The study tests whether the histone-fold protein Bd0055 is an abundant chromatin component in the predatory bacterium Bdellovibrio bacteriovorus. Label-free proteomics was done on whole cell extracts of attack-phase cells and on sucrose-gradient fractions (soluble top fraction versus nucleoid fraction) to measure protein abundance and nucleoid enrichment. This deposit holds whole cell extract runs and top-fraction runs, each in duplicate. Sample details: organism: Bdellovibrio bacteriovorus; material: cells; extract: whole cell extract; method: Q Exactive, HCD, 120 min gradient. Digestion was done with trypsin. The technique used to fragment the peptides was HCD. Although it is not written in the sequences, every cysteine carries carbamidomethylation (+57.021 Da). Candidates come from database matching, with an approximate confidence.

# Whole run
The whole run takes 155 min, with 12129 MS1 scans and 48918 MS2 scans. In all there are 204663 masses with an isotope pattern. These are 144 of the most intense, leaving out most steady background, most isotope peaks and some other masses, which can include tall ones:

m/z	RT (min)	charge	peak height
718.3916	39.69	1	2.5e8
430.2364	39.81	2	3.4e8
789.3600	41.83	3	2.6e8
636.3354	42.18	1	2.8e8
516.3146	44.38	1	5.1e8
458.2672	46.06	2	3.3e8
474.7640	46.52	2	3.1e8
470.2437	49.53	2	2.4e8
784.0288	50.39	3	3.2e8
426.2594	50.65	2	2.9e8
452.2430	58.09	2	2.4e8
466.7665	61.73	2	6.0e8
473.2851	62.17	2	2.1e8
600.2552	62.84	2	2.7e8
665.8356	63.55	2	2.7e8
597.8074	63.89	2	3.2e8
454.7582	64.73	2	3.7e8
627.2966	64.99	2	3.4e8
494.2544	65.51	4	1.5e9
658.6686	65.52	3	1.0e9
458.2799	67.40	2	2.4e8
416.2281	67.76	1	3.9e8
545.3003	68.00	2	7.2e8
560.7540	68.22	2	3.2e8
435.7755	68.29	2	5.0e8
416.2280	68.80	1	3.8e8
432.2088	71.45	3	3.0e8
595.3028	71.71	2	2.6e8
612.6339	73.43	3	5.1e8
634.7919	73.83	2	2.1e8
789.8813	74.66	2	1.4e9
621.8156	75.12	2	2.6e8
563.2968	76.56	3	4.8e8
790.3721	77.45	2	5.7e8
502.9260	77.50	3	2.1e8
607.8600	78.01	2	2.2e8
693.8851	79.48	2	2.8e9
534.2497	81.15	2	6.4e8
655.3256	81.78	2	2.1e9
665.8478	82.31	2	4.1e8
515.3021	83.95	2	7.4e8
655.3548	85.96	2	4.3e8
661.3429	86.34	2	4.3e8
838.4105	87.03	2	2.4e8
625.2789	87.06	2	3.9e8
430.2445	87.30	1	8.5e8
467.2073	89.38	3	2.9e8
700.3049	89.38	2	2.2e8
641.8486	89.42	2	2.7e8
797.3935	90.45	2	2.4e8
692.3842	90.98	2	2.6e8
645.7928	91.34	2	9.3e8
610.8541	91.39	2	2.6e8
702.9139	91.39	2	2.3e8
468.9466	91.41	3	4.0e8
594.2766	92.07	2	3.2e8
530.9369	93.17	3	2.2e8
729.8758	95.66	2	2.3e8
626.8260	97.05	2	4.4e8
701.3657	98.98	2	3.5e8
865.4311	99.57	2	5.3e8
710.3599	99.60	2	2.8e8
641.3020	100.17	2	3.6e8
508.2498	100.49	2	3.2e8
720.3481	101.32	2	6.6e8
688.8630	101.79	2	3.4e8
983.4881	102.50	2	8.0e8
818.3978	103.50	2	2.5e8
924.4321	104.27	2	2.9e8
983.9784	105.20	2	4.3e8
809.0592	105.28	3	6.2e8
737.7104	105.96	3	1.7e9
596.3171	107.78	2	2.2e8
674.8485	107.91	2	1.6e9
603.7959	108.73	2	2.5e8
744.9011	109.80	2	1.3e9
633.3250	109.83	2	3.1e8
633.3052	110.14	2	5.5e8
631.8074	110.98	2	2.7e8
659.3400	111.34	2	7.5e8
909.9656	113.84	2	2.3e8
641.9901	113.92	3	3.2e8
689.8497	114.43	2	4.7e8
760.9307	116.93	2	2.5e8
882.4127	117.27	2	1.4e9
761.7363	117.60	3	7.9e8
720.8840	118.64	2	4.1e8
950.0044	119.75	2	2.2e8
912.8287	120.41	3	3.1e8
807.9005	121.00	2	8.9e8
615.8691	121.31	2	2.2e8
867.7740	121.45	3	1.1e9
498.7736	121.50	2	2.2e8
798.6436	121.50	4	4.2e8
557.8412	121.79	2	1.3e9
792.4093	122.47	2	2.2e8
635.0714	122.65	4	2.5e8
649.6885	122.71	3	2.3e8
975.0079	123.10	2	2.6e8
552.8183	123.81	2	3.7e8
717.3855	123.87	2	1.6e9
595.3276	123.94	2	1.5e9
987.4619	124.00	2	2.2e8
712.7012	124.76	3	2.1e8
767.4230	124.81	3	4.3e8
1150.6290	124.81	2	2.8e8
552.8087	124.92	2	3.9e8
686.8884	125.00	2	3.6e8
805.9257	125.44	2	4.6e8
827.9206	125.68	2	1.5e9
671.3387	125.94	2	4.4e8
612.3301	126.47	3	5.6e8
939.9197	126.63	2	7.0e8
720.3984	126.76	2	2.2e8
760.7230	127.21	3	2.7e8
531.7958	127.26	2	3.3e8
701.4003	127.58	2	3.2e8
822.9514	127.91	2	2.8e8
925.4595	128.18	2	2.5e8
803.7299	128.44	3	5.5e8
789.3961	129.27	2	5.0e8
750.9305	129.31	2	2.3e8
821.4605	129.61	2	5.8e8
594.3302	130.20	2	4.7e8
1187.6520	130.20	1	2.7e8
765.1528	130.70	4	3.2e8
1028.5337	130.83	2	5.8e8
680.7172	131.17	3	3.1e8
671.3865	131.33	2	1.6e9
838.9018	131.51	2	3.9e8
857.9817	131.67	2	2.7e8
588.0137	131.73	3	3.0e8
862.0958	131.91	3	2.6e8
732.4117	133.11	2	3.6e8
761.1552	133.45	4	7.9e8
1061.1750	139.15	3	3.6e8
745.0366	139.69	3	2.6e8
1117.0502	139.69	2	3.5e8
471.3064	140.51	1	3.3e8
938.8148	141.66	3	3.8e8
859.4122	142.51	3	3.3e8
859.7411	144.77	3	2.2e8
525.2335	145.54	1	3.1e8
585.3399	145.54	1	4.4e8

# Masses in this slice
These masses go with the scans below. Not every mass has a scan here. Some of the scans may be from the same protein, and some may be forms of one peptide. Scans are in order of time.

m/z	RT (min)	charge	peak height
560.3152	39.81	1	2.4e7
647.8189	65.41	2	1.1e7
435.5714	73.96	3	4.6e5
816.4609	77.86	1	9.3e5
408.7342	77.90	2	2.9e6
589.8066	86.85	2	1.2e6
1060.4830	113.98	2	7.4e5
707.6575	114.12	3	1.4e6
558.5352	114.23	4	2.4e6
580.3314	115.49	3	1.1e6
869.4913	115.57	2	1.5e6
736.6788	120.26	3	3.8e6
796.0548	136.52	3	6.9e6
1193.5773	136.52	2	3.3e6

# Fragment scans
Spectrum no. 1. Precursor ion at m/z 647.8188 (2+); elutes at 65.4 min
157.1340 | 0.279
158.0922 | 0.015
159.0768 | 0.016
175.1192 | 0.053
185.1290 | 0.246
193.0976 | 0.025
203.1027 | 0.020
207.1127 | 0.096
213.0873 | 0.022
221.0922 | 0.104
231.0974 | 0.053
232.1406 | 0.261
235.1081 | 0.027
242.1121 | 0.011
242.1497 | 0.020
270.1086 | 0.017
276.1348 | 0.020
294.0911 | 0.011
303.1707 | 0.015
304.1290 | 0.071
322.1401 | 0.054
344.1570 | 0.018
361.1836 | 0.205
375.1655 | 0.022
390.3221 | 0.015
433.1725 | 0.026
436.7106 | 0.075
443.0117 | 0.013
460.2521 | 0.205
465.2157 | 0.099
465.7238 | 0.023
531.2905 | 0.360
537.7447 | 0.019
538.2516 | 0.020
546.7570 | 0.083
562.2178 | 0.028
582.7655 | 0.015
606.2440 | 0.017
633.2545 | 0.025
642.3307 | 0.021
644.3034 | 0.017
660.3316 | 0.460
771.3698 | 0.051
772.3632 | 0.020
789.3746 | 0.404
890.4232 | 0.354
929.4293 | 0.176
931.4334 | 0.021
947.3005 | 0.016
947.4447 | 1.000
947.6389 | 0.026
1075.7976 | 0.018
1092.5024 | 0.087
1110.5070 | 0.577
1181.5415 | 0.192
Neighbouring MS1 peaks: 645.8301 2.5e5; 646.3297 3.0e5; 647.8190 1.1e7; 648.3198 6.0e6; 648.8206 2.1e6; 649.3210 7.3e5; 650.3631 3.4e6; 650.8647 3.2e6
Proposed peptide: LAYGTEEAVEGR
Confidence: near certain
Could also be: -
Protein: 1,4-dihydroxy-2-naphthoyl-CoA synthase (menB, Q6MHP8)
Fragment assignments: y(1) = 175.1192; y(2) = 232.1406; y(3) = 361.1836; y(4) = 460.2521; y(5) = 531.2905; y(6) = 660.3316; y(7) = 789.3746; y(8) = 890.4232; y(9) = 947.4447; y(10) = 1110.5070; y(11) = 1181.5415; b(2) = 185.1290; y(1)-NH3 = 158.0922; y(3)-NH3 = 344.1570; y(7)-H2O = 771.3698; y(8)-H2O++ = 436.7106; y(9)-H2O = 929.4293; y(9)-H2O++ = 465.2157; y(10)-H2O = 1092.5024; y(10)-H2O++ = 546.7570; y(11)-NH3++ = 582.7655; a(2) = 157.1340; GT internal = 159.0768; YG-CO internal = 193.0976; TE-CO internal = 203.1027; AY-CO internal = 207.1127; TE-H2O internal = 213.0873; YG internal = 221.0922; TE internal = 231.0974; AY internal = 235.1081; YGT-H2O internal = 304.1290; YGT internal = 322.1401

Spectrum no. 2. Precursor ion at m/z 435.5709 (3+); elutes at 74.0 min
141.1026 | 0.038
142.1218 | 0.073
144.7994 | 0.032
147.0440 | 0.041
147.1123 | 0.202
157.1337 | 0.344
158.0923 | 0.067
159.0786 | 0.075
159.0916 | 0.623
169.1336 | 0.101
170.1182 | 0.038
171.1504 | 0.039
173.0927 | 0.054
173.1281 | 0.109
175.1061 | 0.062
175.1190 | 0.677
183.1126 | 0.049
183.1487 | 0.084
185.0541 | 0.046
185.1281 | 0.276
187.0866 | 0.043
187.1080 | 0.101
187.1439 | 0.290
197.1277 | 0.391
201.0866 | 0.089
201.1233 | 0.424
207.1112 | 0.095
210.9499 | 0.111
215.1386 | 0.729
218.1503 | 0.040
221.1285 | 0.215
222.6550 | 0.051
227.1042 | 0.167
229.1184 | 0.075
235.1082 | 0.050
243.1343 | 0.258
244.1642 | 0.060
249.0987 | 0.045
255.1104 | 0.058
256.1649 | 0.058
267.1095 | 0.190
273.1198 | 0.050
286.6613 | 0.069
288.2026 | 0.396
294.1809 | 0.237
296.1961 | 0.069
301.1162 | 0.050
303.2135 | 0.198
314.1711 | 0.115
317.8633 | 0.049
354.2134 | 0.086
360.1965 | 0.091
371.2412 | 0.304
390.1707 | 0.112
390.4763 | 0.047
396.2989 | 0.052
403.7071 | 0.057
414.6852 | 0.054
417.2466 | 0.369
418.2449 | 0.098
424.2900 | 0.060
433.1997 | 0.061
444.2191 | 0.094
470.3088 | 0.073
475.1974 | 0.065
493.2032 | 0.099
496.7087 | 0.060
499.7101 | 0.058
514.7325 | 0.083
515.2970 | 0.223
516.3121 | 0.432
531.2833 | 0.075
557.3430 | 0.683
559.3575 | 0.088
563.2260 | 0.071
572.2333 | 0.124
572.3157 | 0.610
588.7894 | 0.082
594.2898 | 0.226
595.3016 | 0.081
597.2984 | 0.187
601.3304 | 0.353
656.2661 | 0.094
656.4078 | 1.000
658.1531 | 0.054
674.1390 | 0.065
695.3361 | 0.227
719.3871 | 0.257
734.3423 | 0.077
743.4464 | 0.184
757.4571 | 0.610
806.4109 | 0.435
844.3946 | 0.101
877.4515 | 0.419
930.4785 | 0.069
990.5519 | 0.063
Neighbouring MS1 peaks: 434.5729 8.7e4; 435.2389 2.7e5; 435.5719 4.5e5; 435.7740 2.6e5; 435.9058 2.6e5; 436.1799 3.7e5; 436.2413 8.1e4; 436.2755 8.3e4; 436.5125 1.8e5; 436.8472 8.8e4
Proposed peptide: none found

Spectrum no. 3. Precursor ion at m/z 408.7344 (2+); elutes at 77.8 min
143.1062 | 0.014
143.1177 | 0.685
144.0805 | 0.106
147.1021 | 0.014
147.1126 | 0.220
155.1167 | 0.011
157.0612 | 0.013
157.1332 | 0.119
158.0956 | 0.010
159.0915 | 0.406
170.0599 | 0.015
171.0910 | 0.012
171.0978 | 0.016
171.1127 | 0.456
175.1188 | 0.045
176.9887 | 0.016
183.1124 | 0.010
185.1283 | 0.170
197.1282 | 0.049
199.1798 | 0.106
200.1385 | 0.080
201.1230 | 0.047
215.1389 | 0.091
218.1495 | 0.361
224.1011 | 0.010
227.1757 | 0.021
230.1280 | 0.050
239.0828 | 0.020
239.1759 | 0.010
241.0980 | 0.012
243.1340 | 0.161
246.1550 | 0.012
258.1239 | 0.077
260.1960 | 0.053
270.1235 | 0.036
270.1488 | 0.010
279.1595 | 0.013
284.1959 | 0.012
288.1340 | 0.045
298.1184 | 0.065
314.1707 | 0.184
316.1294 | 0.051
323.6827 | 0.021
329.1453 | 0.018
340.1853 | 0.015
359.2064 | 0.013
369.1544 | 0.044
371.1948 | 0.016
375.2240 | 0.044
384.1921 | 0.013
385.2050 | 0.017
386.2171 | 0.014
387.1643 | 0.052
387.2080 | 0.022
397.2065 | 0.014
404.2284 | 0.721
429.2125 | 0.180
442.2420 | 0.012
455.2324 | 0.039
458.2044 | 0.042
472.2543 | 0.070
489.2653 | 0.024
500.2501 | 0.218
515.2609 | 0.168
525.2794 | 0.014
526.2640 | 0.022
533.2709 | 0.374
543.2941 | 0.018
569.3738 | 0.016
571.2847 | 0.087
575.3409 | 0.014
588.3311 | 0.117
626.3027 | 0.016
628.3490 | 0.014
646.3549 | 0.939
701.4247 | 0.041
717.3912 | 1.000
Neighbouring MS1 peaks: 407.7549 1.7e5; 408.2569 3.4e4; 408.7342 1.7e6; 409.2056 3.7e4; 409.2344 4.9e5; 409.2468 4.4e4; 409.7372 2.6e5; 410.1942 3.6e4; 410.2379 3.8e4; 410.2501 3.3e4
Proposed peptide: VALEWAK
Confidence: near certain
Could also be: -
Protein: 1,4-dihydroxy-2-naphthoyl-CoA synthase (menB, Q6MHP8)
Fragment assignments: y(1) = 147.1126; y(2) = 218.1495; y(3) = 404.2284; y(4) = 533.2709; y(5) = 646.3549; y(5)++ = 323.6827; y(6) = 717.3912; b(2) = 171.1127; b(3) = 284.1959; y(2)-H2O = 200.1385; y(2)-NH3 = 201.1230; y(3)-H2O = 386.2171; y(4)-H2O = 515.2609; y(5)-H2O = 628.3490; a(2) = 143.1177; AL-CO internal = 157.1332; AL internal = 185.1283; LE-CO internal = 215.1389; WA-CO internal = 230.1280; LE internal = 243.1340; WA internal = 258.1239; EW-CO internal = 288.1340; EW-H2O internal = 298.1184; ALE internal = 314.1707; EW internal = 316.1294; EWA-H2O internal = 369.1544; EWA internal = 387.1643; LEW internal = 429.2125; ALEW internal = 500.2501; Imm-W = 159.0915

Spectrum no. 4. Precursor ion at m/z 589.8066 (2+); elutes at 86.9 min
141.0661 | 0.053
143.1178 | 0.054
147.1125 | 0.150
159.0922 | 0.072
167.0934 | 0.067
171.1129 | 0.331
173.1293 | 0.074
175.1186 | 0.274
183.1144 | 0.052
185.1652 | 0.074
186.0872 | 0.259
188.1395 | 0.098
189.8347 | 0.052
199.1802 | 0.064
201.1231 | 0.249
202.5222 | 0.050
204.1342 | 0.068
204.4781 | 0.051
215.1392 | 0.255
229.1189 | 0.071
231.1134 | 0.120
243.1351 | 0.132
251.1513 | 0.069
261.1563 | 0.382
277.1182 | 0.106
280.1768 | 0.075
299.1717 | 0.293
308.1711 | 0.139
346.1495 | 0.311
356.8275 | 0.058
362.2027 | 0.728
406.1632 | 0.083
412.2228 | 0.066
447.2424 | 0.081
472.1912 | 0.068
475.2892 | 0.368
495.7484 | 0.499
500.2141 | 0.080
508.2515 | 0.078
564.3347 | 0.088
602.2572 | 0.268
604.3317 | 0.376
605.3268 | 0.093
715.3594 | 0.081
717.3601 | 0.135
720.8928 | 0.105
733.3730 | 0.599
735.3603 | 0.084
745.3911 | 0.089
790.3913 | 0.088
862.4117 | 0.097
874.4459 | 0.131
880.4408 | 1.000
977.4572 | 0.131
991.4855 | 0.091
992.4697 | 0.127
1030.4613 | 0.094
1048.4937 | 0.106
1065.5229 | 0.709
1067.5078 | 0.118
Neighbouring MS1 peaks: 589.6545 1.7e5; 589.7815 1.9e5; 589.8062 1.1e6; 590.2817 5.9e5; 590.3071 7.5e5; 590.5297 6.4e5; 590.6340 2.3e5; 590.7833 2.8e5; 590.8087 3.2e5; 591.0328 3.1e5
Proposed peptide: LGQFEELTGGK
Confidence: near certain
Could also be: -
Protein: ATP-dependent RNA helicase (dbpA, Q6MN67)
Fragment assignments: y(1) = 147.1125; y(2) = 204.1342; y(3) = 261.1563; y(4) = 362.2027; y(5) = 475.2892; y(6) = 604.3317; y(7) = 733.3730; y(8) = 880.4408; y(10) = 1065.5229; b(2) = 171.1129; b(3) = 299.1717; y(7)-H2O = 715.3594; y(9)-H2O++ = 495.7484; y(10)-NH3 = 1048.4937; a(2) = 143.1178; GQ internal = 186.0872; LT internal = 215.1392; EL internal = 243.1351; FE internal = 277.1182; FEE internal = 406.1632

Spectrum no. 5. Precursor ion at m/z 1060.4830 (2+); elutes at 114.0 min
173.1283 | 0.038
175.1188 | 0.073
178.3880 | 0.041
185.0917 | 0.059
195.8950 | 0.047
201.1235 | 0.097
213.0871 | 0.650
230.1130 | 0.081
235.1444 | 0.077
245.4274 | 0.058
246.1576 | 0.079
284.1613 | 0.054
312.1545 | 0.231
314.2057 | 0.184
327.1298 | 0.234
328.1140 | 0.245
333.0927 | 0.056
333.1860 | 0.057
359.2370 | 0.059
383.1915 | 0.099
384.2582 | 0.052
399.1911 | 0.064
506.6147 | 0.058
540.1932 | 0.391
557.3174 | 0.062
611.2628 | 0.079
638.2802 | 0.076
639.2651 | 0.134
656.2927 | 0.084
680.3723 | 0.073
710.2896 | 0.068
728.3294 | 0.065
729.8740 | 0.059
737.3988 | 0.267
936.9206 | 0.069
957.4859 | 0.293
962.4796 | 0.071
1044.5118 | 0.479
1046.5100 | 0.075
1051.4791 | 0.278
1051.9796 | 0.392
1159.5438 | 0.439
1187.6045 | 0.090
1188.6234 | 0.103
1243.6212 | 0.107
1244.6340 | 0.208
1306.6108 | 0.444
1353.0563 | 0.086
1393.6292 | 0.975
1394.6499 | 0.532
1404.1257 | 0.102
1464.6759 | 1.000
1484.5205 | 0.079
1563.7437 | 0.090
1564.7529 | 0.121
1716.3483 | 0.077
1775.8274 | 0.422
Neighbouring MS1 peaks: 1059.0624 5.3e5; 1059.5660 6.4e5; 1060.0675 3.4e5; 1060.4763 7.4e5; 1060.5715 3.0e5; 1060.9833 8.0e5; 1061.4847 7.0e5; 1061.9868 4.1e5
Proposed peptide: QTDPDVASFDSGYGSAYLAR
Confidence: near certain
Could also be: -
Protein: 1,4-dihydroxy-2-naphthoyl-CoA synthase (menB, Q6MHP8)
Fragment assignments: y(1) = 175.1188; y(2) = 246.1576; y(3) = 359.2370; y(6) = 680.3723; y(7) = 737.3988; y(9) = 957.4859; y(10) = 1044.5118; y(11) = 1159.5438; y(12) = 1306.6108; y(13) = 1393.6292; y(14) = 1464.6759; y(15) = 1563.7437; y(17) = 1775.8274; b(2) = 230.1130; b(6) = 656.2927; y(18)-H2O++ = 936.9206; b(2)-NH3 = 213.0871; b(3)-H2O = 327.1298; b(3)-NH3 = 328.1140; b(5)-NH3 = 540.1932; b(6)-H2O = 638.2802; b(6)-NH3 = 639.2651; b(7)-NH3 = 710.2896; parent-H2O++ = 1051.4791; parent-NH3++ = 1051.9796; PDV internal = 312.1545; PDVA internal = 383.1915; y(15) M+1 = 1564.7529

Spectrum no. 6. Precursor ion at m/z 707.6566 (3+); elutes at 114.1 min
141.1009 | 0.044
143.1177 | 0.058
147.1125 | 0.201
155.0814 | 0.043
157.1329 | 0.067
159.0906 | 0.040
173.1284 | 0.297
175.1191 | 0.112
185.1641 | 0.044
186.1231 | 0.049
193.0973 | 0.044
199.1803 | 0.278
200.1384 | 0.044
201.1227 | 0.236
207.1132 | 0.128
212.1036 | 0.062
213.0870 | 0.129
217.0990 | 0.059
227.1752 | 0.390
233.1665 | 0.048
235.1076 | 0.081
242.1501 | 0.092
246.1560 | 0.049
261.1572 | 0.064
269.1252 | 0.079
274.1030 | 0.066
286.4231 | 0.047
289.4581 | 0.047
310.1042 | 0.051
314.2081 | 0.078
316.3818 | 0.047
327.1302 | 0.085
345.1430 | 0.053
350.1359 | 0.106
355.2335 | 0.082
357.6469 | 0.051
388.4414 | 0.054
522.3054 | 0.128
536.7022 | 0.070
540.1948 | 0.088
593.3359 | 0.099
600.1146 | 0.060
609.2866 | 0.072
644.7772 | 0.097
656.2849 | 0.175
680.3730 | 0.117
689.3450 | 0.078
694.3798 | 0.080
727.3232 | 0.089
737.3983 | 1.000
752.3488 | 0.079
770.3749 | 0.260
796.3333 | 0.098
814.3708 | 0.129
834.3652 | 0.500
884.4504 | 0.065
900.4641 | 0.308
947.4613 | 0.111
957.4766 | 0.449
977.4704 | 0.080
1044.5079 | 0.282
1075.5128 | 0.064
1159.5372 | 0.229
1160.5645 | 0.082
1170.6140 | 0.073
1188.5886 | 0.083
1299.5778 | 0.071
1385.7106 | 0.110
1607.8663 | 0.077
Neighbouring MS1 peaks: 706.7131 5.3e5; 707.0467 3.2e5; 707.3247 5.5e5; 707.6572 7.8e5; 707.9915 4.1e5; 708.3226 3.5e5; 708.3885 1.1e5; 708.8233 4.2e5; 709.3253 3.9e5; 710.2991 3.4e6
Proposed peptide: QTDPDVASFDSGYGSAYLAR at M+1
Confidence: near certain
Could also be: -
Protein: 1,4-dihydroxy-2-naphthoyl-CoA synthase (menB, Q6MHP8)
Fragment assignments: y(1) = 175.1191; y(2) = 246.1560; y(4) = 522.3054; y(5) = 593.3359; y(6) = 680.3730; y(7) = 737.3983; y(8) = 900.4641; y(9) = 957.4766; y(10) = 1044.5079; y(11) = 1159.5372; b(3) = 345.1430; b(6) = 656.2849; b(7) = 727.3232; b(8) = 814.3708; b(2)-H2O = 212.1036; b(2)-NH3 = 213.0870; b(3)-H2O = 327.1302; b(5)-NH3 = 540.1948; b(8)-H2O = 796.3333; SF-CO internal = 207.1132; SF-H2O internal = 217.0990; SF internal = 235.1076; SFD internal = 350.1359

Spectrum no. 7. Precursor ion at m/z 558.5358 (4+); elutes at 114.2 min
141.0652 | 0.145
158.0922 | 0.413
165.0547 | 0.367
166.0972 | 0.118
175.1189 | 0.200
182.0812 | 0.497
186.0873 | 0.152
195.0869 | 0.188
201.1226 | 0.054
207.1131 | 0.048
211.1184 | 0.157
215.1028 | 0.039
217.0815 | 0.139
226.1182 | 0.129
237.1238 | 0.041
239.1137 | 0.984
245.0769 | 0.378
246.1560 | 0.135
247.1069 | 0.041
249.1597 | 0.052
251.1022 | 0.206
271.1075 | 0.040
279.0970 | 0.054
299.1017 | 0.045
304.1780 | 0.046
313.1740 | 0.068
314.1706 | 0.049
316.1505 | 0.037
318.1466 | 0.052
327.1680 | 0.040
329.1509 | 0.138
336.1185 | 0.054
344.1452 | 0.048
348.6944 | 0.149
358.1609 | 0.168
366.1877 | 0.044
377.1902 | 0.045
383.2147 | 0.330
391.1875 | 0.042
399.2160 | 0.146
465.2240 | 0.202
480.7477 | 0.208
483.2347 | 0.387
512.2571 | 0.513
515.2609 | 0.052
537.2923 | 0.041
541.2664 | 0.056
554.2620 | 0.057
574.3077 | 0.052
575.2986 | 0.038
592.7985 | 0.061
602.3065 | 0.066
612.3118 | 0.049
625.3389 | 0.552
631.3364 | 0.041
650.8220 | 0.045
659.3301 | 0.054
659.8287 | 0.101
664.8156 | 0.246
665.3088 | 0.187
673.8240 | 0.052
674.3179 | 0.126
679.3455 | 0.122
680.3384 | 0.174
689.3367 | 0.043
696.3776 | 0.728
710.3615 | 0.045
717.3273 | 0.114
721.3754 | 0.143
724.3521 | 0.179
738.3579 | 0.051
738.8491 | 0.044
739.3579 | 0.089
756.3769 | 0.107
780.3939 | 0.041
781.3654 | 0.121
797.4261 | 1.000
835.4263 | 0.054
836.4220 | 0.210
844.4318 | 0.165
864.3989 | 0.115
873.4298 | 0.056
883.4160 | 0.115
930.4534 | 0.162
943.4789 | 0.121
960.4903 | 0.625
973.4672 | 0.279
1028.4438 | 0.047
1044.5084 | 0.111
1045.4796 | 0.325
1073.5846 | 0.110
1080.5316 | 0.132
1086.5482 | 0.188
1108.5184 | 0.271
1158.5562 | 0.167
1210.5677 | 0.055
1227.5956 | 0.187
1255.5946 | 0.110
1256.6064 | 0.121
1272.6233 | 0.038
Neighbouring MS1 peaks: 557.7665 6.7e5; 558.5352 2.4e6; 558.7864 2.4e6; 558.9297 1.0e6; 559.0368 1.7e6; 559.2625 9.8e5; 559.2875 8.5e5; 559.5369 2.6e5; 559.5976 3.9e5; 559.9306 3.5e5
Proposed peptide: NAFRPQTVDELYTALEHAR
Confidence: near certain
Could also be: -
Protein: 1,4-dihydroxy-2-naphthoyl-CoA synthase (menB, Q6MHP8)
Fragment assignments: y(1) = 175.1189; y(2) = 246.1560; y(3) = 383.2147; y(4) = 512.2571; y(5) = 625.3389; y(5)++ = 313.1740; y(6) = 696.3776; y(6)++ = 348.6944; y(7) = 797.4261; y(7)++ = 399.2160; y(8) = 960.4903; y(8)++ = 480.7477; y(9)++ = 537.2923; y(11)++ = 659.3301; b(2) = 186.0873; b(9)++ = 515.2609; b(10) = 1158.5562; y(3)-NH3 = 366.1877; y(6)-NH3 = 679.3455; y(7)-NH3 = 780.3939; a(2) = 158.0922; ALE internal = 314.1706; TVD internal = 316.1505; PQT internal = 327.1680; VDE internal = 344.1452; DEL internal = 358.1609

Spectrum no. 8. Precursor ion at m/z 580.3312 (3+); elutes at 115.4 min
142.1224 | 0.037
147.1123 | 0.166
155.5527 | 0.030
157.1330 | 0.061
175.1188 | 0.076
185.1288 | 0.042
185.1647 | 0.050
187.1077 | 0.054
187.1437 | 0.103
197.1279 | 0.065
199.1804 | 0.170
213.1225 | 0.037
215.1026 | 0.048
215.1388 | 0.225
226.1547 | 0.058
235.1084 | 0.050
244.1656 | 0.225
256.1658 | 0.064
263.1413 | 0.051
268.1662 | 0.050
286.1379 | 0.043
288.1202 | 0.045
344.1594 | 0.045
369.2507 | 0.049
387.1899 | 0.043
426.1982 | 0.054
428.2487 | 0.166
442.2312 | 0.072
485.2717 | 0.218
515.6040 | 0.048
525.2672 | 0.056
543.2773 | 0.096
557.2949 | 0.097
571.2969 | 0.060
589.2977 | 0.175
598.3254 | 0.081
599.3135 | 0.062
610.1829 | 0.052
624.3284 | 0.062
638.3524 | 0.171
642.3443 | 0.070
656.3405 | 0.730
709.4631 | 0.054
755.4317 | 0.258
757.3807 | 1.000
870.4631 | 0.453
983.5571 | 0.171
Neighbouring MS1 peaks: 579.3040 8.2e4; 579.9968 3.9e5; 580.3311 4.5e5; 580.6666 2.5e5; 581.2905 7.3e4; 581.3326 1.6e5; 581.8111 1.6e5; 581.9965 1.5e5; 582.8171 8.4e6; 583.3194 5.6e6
Proposed peptide: ITADVGVVLITGNGPSPK at M+1
Confidence: likely
Could also be: ITADVGVVIITGNGPSPK at M+1 - long shot
The sequence fits with Ile and with Leu.
Protein: 1,4-dihydroxy-2-naphthoyl-CoA synthase (menB, Q6MHP8)
Fragment assignments for the first candidate: y(1) = 147.1123; y(2) = 244.1656; y(4) = 428.2487; y(5) = 485.2717; y(6) = 599.3135; y(7) = 656.3405; y(8) = 757.3807; y(9) = 870.4631; y(10) = 983.5571; b(2) = 215.1388; b(6) = 557.2949; b(8) = 755.4317; y(2)-H2O = 226.1547; b(2)-H2O = 197.1279; b(3)-H2O = 268.1662; b(7)-H2O = 638.3524; a(2) = 187.1437; DV-CO internal = 187.1077; DV internal = 215.1026; VGV internal = 256.1658; ADV internal = 286.1379; TAD internal = 288.1202; GVVL internal = 369.2507; TADV internal = 387.1899

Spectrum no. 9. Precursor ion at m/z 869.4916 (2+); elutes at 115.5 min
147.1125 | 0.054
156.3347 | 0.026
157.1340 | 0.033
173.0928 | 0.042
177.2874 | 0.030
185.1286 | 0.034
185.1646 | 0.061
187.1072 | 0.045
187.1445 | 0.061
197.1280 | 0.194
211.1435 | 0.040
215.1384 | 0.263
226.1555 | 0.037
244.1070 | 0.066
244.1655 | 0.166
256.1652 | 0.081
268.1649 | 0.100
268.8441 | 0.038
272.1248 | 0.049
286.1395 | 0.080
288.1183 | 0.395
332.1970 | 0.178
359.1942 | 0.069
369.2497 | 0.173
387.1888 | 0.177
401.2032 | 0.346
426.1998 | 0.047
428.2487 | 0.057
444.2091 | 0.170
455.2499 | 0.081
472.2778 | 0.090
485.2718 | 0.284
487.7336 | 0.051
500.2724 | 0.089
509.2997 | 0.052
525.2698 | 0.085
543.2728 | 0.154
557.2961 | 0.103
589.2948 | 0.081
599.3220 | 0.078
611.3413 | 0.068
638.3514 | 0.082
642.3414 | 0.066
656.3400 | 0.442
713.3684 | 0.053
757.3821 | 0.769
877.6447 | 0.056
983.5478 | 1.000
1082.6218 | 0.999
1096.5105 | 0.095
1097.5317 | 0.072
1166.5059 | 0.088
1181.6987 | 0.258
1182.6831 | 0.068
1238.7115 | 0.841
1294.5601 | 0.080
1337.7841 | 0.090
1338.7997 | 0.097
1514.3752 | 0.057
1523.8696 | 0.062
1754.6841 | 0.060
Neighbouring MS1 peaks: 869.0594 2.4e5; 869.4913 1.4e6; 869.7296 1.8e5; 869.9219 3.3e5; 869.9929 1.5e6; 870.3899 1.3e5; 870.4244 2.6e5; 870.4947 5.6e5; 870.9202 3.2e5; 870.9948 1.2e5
Proposed peptide: ITADVGVVLITGNGPSPK
Confidence: likely
Could also be: ITADVGVVIITGNGPSPK - long shot
The sequence fits with Ile and with Leu.
Protein: 1,4-dihydroxy-2-naphthoyl-CoA synthase (menB, Q6MHP8)
Fragment assignments for the first candidate: y(1) = 147.1125; y(2) = 244.1655; y(4) = 428.2487; y(5) = 485.2718; y(6) = 599.3220; y(7) = 656.3400; y(8) = 757.3821; y(10) = 983.5478; y(11) = 1082.6218; y(12) = 1181.6987; y(13) = 1238.7115; y(14) = 1337.7841; y(16) = 1523.8696; b(2) = 215.1384; b(4) = 401.2032; b(5) = 500.2724; b(6) = 557.2961; y(2)-H2O = 226.1555; y(13)-NH3++ = 611.3413; b(2)-H2O = 197.1280; b(3)-H2O = 268.1649; b(7)-H2O = 638.3514; a(2) = 187.1445; a(5) = 472.2778; TA internal = 173.0928; VGV internal = 256.1652; DVG internal = 272.1248; ADV internal = 286.1395; TAD internal = 288.1183; GVVL internal = 369.2497; TADV internal = 387.1888
Another precursor seems to contribute: ALFLQDFNNSPTTDR/2 at m/z 869.93, with b(2) = 185.1286; b(3) = 332.1970; y(5) = 589.2948; y(10) = 1166.5059; y(11) = 1294.5601

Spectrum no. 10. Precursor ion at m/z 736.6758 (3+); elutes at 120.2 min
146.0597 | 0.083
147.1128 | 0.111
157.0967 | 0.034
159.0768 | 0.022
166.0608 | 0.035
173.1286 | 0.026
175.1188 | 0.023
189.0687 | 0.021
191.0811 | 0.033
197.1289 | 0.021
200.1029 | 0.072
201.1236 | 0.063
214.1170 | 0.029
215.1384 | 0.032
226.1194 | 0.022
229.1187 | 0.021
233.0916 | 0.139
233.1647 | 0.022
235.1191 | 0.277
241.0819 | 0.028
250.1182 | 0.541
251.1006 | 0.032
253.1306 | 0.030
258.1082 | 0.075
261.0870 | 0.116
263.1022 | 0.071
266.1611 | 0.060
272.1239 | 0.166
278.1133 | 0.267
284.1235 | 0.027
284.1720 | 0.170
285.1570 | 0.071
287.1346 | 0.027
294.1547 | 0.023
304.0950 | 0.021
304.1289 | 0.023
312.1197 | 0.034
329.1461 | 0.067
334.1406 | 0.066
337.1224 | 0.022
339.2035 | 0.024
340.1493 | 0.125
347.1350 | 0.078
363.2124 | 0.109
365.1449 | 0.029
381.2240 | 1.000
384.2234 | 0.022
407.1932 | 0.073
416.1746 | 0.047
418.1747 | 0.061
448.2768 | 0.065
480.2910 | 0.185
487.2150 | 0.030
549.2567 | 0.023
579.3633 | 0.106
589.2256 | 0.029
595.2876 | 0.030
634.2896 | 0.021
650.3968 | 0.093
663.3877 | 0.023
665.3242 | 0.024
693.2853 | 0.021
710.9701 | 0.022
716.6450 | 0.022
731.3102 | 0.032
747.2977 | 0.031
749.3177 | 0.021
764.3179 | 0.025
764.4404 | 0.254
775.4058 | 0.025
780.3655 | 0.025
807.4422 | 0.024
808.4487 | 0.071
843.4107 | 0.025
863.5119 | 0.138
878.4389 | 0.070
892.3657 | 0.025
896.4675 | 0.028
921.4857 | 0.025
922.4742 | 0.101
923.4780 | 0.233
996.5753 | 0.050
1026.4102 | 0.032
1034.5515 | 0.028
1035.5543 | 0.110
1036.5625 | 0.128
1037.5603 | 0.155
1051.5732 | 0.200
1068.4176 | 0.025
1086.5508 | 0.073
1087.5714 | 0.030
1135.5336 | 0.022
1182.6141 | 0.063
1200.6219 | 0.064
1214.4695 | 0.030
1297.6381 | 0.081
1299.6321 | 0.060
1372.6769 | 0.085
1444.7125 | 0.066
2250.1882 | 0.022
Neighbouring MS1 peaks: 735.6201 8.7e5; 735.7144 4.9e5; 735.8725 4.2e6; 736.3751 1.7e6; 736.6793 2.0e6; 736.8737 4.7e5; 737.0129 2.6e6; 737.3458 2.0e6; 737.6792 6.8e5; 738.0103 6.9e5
Proposed peptide: NYSAQEAFDMGMVNAVVPHK
Confidence: near certain
Could also be: -
Protein: 1,4-dihydroxy-2-naphthoyl-CoA synthase (menB, Q6MHP8)
Fragment assignments: y(1) = 147.1128; y(2) = 284.1720; y(3) = 381.2240; y(4) = 480.2910; y(5) = 579.3633; y(6) = 650.3968; y(7) = 764.4404; y(8) = 863.5119; y(10) = 1051.5732; y(11) = 1182.6141; y(12) = 1297.6381; y(13) = 1444.7125; b(2) = 278.1133; b(3) = 365.1449; b(6) = 693.2853; b(7) = 764.3179; b(9) = 1026.4102; b(11) = 1214.4695; y(2)-H2O = 266.1611; y(3)-H2O = 363.2124; y(10)-NH3 = 1034.5515; b(2)-NH3 = 261.0870; b(3)-H2O = 347.1350; b(4)-H2O = 418.1747; b(7)-NH3 = 747.2977; a(2) = 250.1182; SA internal = 159.0768; MG internal = 189.0687; VP internal = 197.1289; AQ internal = 200.1029; VN internal = 214.1170; YS-H2O internal = 233.0916; PH internal = 235.1191; YS internal = 251.1006; QE internal = 258.1082; FD internal = 263.1022; VNA internal = 285.1570; SAQ internal = 287.1346; DMG internal = 304.0950; AQE internal = 329.1461; AFD internal = 334.1406; VNAV internal = 384.2234; SAQE internal = 416.1746

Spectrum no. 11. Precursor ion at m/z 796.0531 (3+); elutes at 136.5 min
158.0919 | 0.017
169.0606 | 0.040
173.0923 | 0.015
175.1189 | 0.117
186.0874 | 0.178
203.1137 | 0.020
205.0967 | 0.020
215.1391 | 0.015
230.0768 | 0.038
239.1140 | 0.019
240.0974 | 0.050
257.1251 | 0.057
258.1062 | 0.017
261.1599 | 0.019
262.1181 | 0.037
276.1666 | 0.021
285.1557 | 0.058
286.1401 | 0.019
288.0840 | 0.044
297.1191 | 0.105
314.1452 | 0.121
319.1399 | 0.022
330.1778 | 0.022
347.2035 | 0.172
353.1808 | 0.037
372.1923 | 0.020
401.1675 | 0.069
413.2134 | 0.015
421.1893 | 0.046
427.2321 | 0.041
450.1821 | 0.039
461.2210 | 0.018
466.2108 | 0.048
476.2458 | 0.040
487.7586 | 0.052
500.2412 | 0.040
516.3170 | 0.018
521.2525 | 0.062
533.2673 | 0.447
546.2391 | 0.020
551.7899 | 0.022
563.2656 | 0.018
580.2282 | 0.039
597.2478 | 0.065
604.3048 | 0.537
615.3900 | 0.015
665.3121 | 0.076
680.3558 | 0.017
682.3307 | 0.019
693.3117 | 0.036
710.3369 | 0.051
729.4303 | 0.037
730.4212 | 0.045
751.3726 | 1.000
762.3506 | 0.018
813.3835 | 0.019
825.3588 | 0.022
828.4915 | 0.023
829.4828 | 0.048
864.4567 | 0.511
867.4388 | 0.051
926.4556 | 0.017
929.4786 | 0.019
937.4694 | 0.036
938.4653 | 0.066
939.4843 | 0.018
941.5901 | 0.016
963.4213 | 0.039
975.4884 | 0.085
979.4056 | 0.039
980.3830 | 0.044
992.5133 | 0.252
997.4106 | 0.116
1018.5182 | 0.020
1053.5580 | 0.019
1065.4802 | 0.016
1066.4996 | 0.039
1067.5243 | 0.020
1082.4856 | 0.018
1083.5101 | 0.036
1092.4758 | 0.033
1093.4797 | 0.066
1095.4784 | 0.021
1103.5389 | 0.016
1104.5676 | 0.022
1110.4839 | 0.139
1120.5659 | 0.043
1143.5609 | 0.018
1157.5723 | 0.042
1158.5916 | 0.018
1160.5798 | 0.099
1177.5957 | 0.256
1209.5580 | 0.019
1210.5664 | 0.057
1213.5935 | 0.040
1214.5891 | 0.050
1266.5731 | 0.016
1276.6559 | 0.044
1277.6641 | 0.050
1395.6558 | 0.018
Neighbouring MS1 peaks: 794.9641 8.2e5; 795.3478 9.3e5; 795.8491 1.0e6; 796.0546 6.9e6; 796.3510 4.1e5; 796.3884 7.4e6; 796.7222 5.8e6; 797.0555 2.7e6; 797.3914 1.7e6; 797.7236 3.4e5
Proposed peptide: FGFNMIDDGLVGQQLFAGEATR
Confidence: near certain
Could also be: -
Protein: 1,4-dihydroxy-2-naphthoyl-CoA synthase (menB, Q6MHP8)
Fragment assignments: y(1) = 175.1189; y(2) = 276.1666; y(3) = 347.2035; y(4) = 476.2458; y(5) = 533.2673; y(6) = 604.3048; y(7) = 751.3726; y(8) = 864.4567; y(9) = 992.5133; y(10) = 1120.5659; y(11) = 1177.5957; y(12) = 1276.6559; b(2) = 205.0967; b(4) = 466.2108; b(5) = 597.2478; b(6) = 710.3369; b(7) = 825.3588; b(9) = 997.4106; b(10) = 1110.4839; b(11) = 1209.5580; b(12) = 1266.5731; y(1)-NH3 = 158.0919; y(3)-NH3 = 330.1778; y(9)-NH3 = 975.4884; y(9)-H2O++ = 487.7586; y(10)-NH3 = 1103.5389; y(10)-H2O++ = 551.7899; b(6)-NH3 = 693.3117; b(9)-H2O = 979.4056; b(9)-NH3 = 980.3830; b(10)-H2O = 1092.4758; AT internal = 173.0923; GQ internal = 186.0874; AGE-H2O internal = 240.0974; QQ internal = 257.1251; AGE internal = 258.1062; LF internal = 261.1599; FN internal = 262.1181; VGQ internal = 285.1557; DGL internal = 286.1401; DDG internal = 288.0840; GQQ internal = 314.1452; GFN internal = 319.1399; IDDG internal = 401.1675; VGQQ internal = 413.2134; GQQL internal = 427.2321; GFNM internal = 450.1821; y(12) M+1 = 1277.6641

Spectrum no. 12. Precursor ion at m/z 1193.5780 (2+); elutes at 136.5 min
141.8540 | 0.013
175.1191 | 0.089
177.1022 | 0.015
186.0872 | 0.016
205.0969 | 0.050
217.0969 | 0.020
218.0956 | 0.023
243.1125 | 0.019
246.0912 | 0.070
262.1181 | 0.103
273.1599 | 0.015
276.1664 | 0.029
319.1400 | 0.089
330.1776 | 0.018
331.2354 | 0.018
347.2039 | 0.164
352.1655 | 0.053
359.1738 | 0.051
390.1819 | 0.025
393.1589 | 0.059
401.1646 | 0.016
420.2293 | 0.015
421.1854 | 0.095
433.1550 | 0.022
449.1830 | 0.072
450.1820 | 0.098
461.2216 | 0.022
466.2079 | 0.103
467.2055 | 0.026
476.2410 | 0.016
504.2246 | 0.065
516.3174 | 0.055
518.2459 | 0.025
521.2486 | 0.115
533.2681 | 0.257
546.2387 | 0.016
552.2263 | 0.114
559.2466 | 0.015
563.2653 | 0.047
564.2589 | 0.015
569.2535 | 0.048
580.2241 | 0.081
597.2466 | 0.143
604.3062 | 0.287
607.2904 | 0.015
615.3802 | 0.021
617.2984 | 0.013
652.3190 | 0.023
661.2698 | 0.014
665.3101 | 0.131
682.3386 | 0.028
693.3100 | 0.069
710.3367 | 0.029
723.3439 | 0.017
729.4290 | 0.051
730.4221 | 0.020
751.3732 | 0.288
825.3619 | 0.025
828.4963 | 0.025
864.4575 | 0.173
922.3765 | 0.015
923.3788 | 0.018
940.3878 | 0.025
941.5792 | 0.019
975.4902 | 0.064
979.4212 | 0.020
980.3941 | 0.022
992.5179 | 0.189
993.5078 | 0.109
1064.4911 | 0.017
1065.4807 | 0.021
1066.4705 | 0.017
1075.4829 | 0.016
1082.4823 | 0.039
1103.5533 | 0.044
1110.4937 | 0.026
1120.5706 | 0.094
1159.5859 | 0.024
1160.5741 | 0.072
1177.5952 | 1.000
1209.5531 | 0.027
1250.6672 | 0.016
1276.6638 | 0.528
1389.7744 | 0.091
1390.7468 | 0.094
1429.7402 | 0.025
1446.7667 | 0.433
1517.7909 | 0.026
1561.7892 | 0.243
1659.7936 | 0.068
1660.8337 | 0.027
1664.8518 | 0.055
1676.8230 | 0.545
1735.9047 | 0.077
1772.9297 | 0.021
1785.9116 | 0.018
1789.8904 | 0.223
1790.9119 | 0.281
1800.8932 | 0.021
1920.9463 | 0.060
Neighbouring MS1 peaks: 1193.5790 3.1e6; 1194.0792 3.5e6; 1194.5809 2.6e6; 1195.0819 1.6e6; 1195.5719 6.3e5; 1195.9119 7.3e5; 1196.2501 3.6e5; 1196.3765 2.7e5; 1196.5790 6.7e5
Same neutral mass as scan 11, in a different charge state and at about the same time. Recurring here: scan 11's y(5), y(6), y(7), y(8), y(9), y(10), y(11) and y(12).
Proposed peptide: FGFNMIDDGLVGQQLFAGEATR
Confidence: near certain
Could also be: -
Protein: 1,4-dihydroxy-2-naphthoyl-CoA synthase (menB, Q6MHP8)
Fragment assignments: y(1) = 175.1191; y(2) = 276.1664; y(3) = 347.2039; y(4) = 476.2410; y(5) = 533.2681; y(6) = 604.3062; y(7) = 751.3732; y(8) = 864.4575; y(9) = 992.5179; y(10) = 1120.5706; y(11) = 1177.5952; y(12) = 1276.6638; y(14) = 1446.7667; y(15) = 1561.7892; y(16) = 1676.8230; y(18) = 1920.9463; b(2) = 205.0969; b(3) = 352.1655; b(4) = 466.2079; b(5) = 597.2466; b(6) = 710.3367; b(7) = 825.3619; b(8) = 940.3878; b(10) = 1110.4937; b(11) = 1209.5531; y(3)-NH3 = 330.1776; y(9)-NH3 = 975.4902; y(10)-NH3 = 1103.5533; y(11)-H2O = 1159.5859; y(11)-NH3 = 1160.5741; y(14)-NH3 = 1429.7402; y(16)-NH3 = 1659.7936; b(4)-NH3 = 449.1830; b(5)-NH3 = 580.2241; b(6)-NH3 = 693.3100; b(8)-H2O = 922.3765; a(2) = 177.1022; a(5) = 569.2535; a(6) = 682.3386; GQ internal = 186.0872; NM-CO internal = 218.0956; NM internal = 246.0912; FN internal = 262.1181; GFN internal = 319.1400; NMI internal = 359.1738; FNM internal = 393.1589; IDDG internal = 401.1646; GFNM internal = 450.1820

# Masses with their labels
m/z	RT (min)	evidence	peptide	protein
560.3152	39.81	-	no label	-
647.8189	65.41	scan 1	LAYGTEEAVEGR	menB
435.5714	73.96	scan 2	no label	-
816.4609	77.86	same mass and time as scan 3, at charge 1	VALEWAK	menB
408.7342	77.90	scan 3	VALEWAK	menB
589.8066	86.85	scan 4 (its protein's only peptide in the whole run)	LGQFEELTGGK	dbpA (rests on one peptide)
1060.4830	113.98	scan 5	QTDPDVASFDSGYGSAYLAR	menB
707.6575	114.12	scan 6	QTDPDVASFDSGYGSAYLAR at M+1	menB
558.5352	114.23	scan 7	NAFRPQTVDELYTALEHAR	menB
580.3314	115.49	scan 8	ITADVGVVLITGNGPSPK at M+1 (I or L uncertain)	menB
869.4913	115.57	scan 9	ITADVGVVLITGNGPSPK (I or L uncertain)	menB
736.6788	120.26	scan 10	NYSAQEAFDMGMVNAVVPHK	menB
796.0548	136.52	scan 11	FGFNMIDDGLVGQQLFAGEATR	menB
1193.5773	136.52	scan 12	FGFNMIDDGLVGQQLFAGEATR	menB

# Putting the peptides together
- Scans 1, 3, 5, 6, 7, 8, 9, 10, 11 and 12: 7 peptides of 1,4-dihydroxy-2-naphthoyl-CoA synthase (menB, Q6MHP8). These scans cover residues 44-80, 168-187, 203-222, 227-233 and 248-281 of its 299 residues.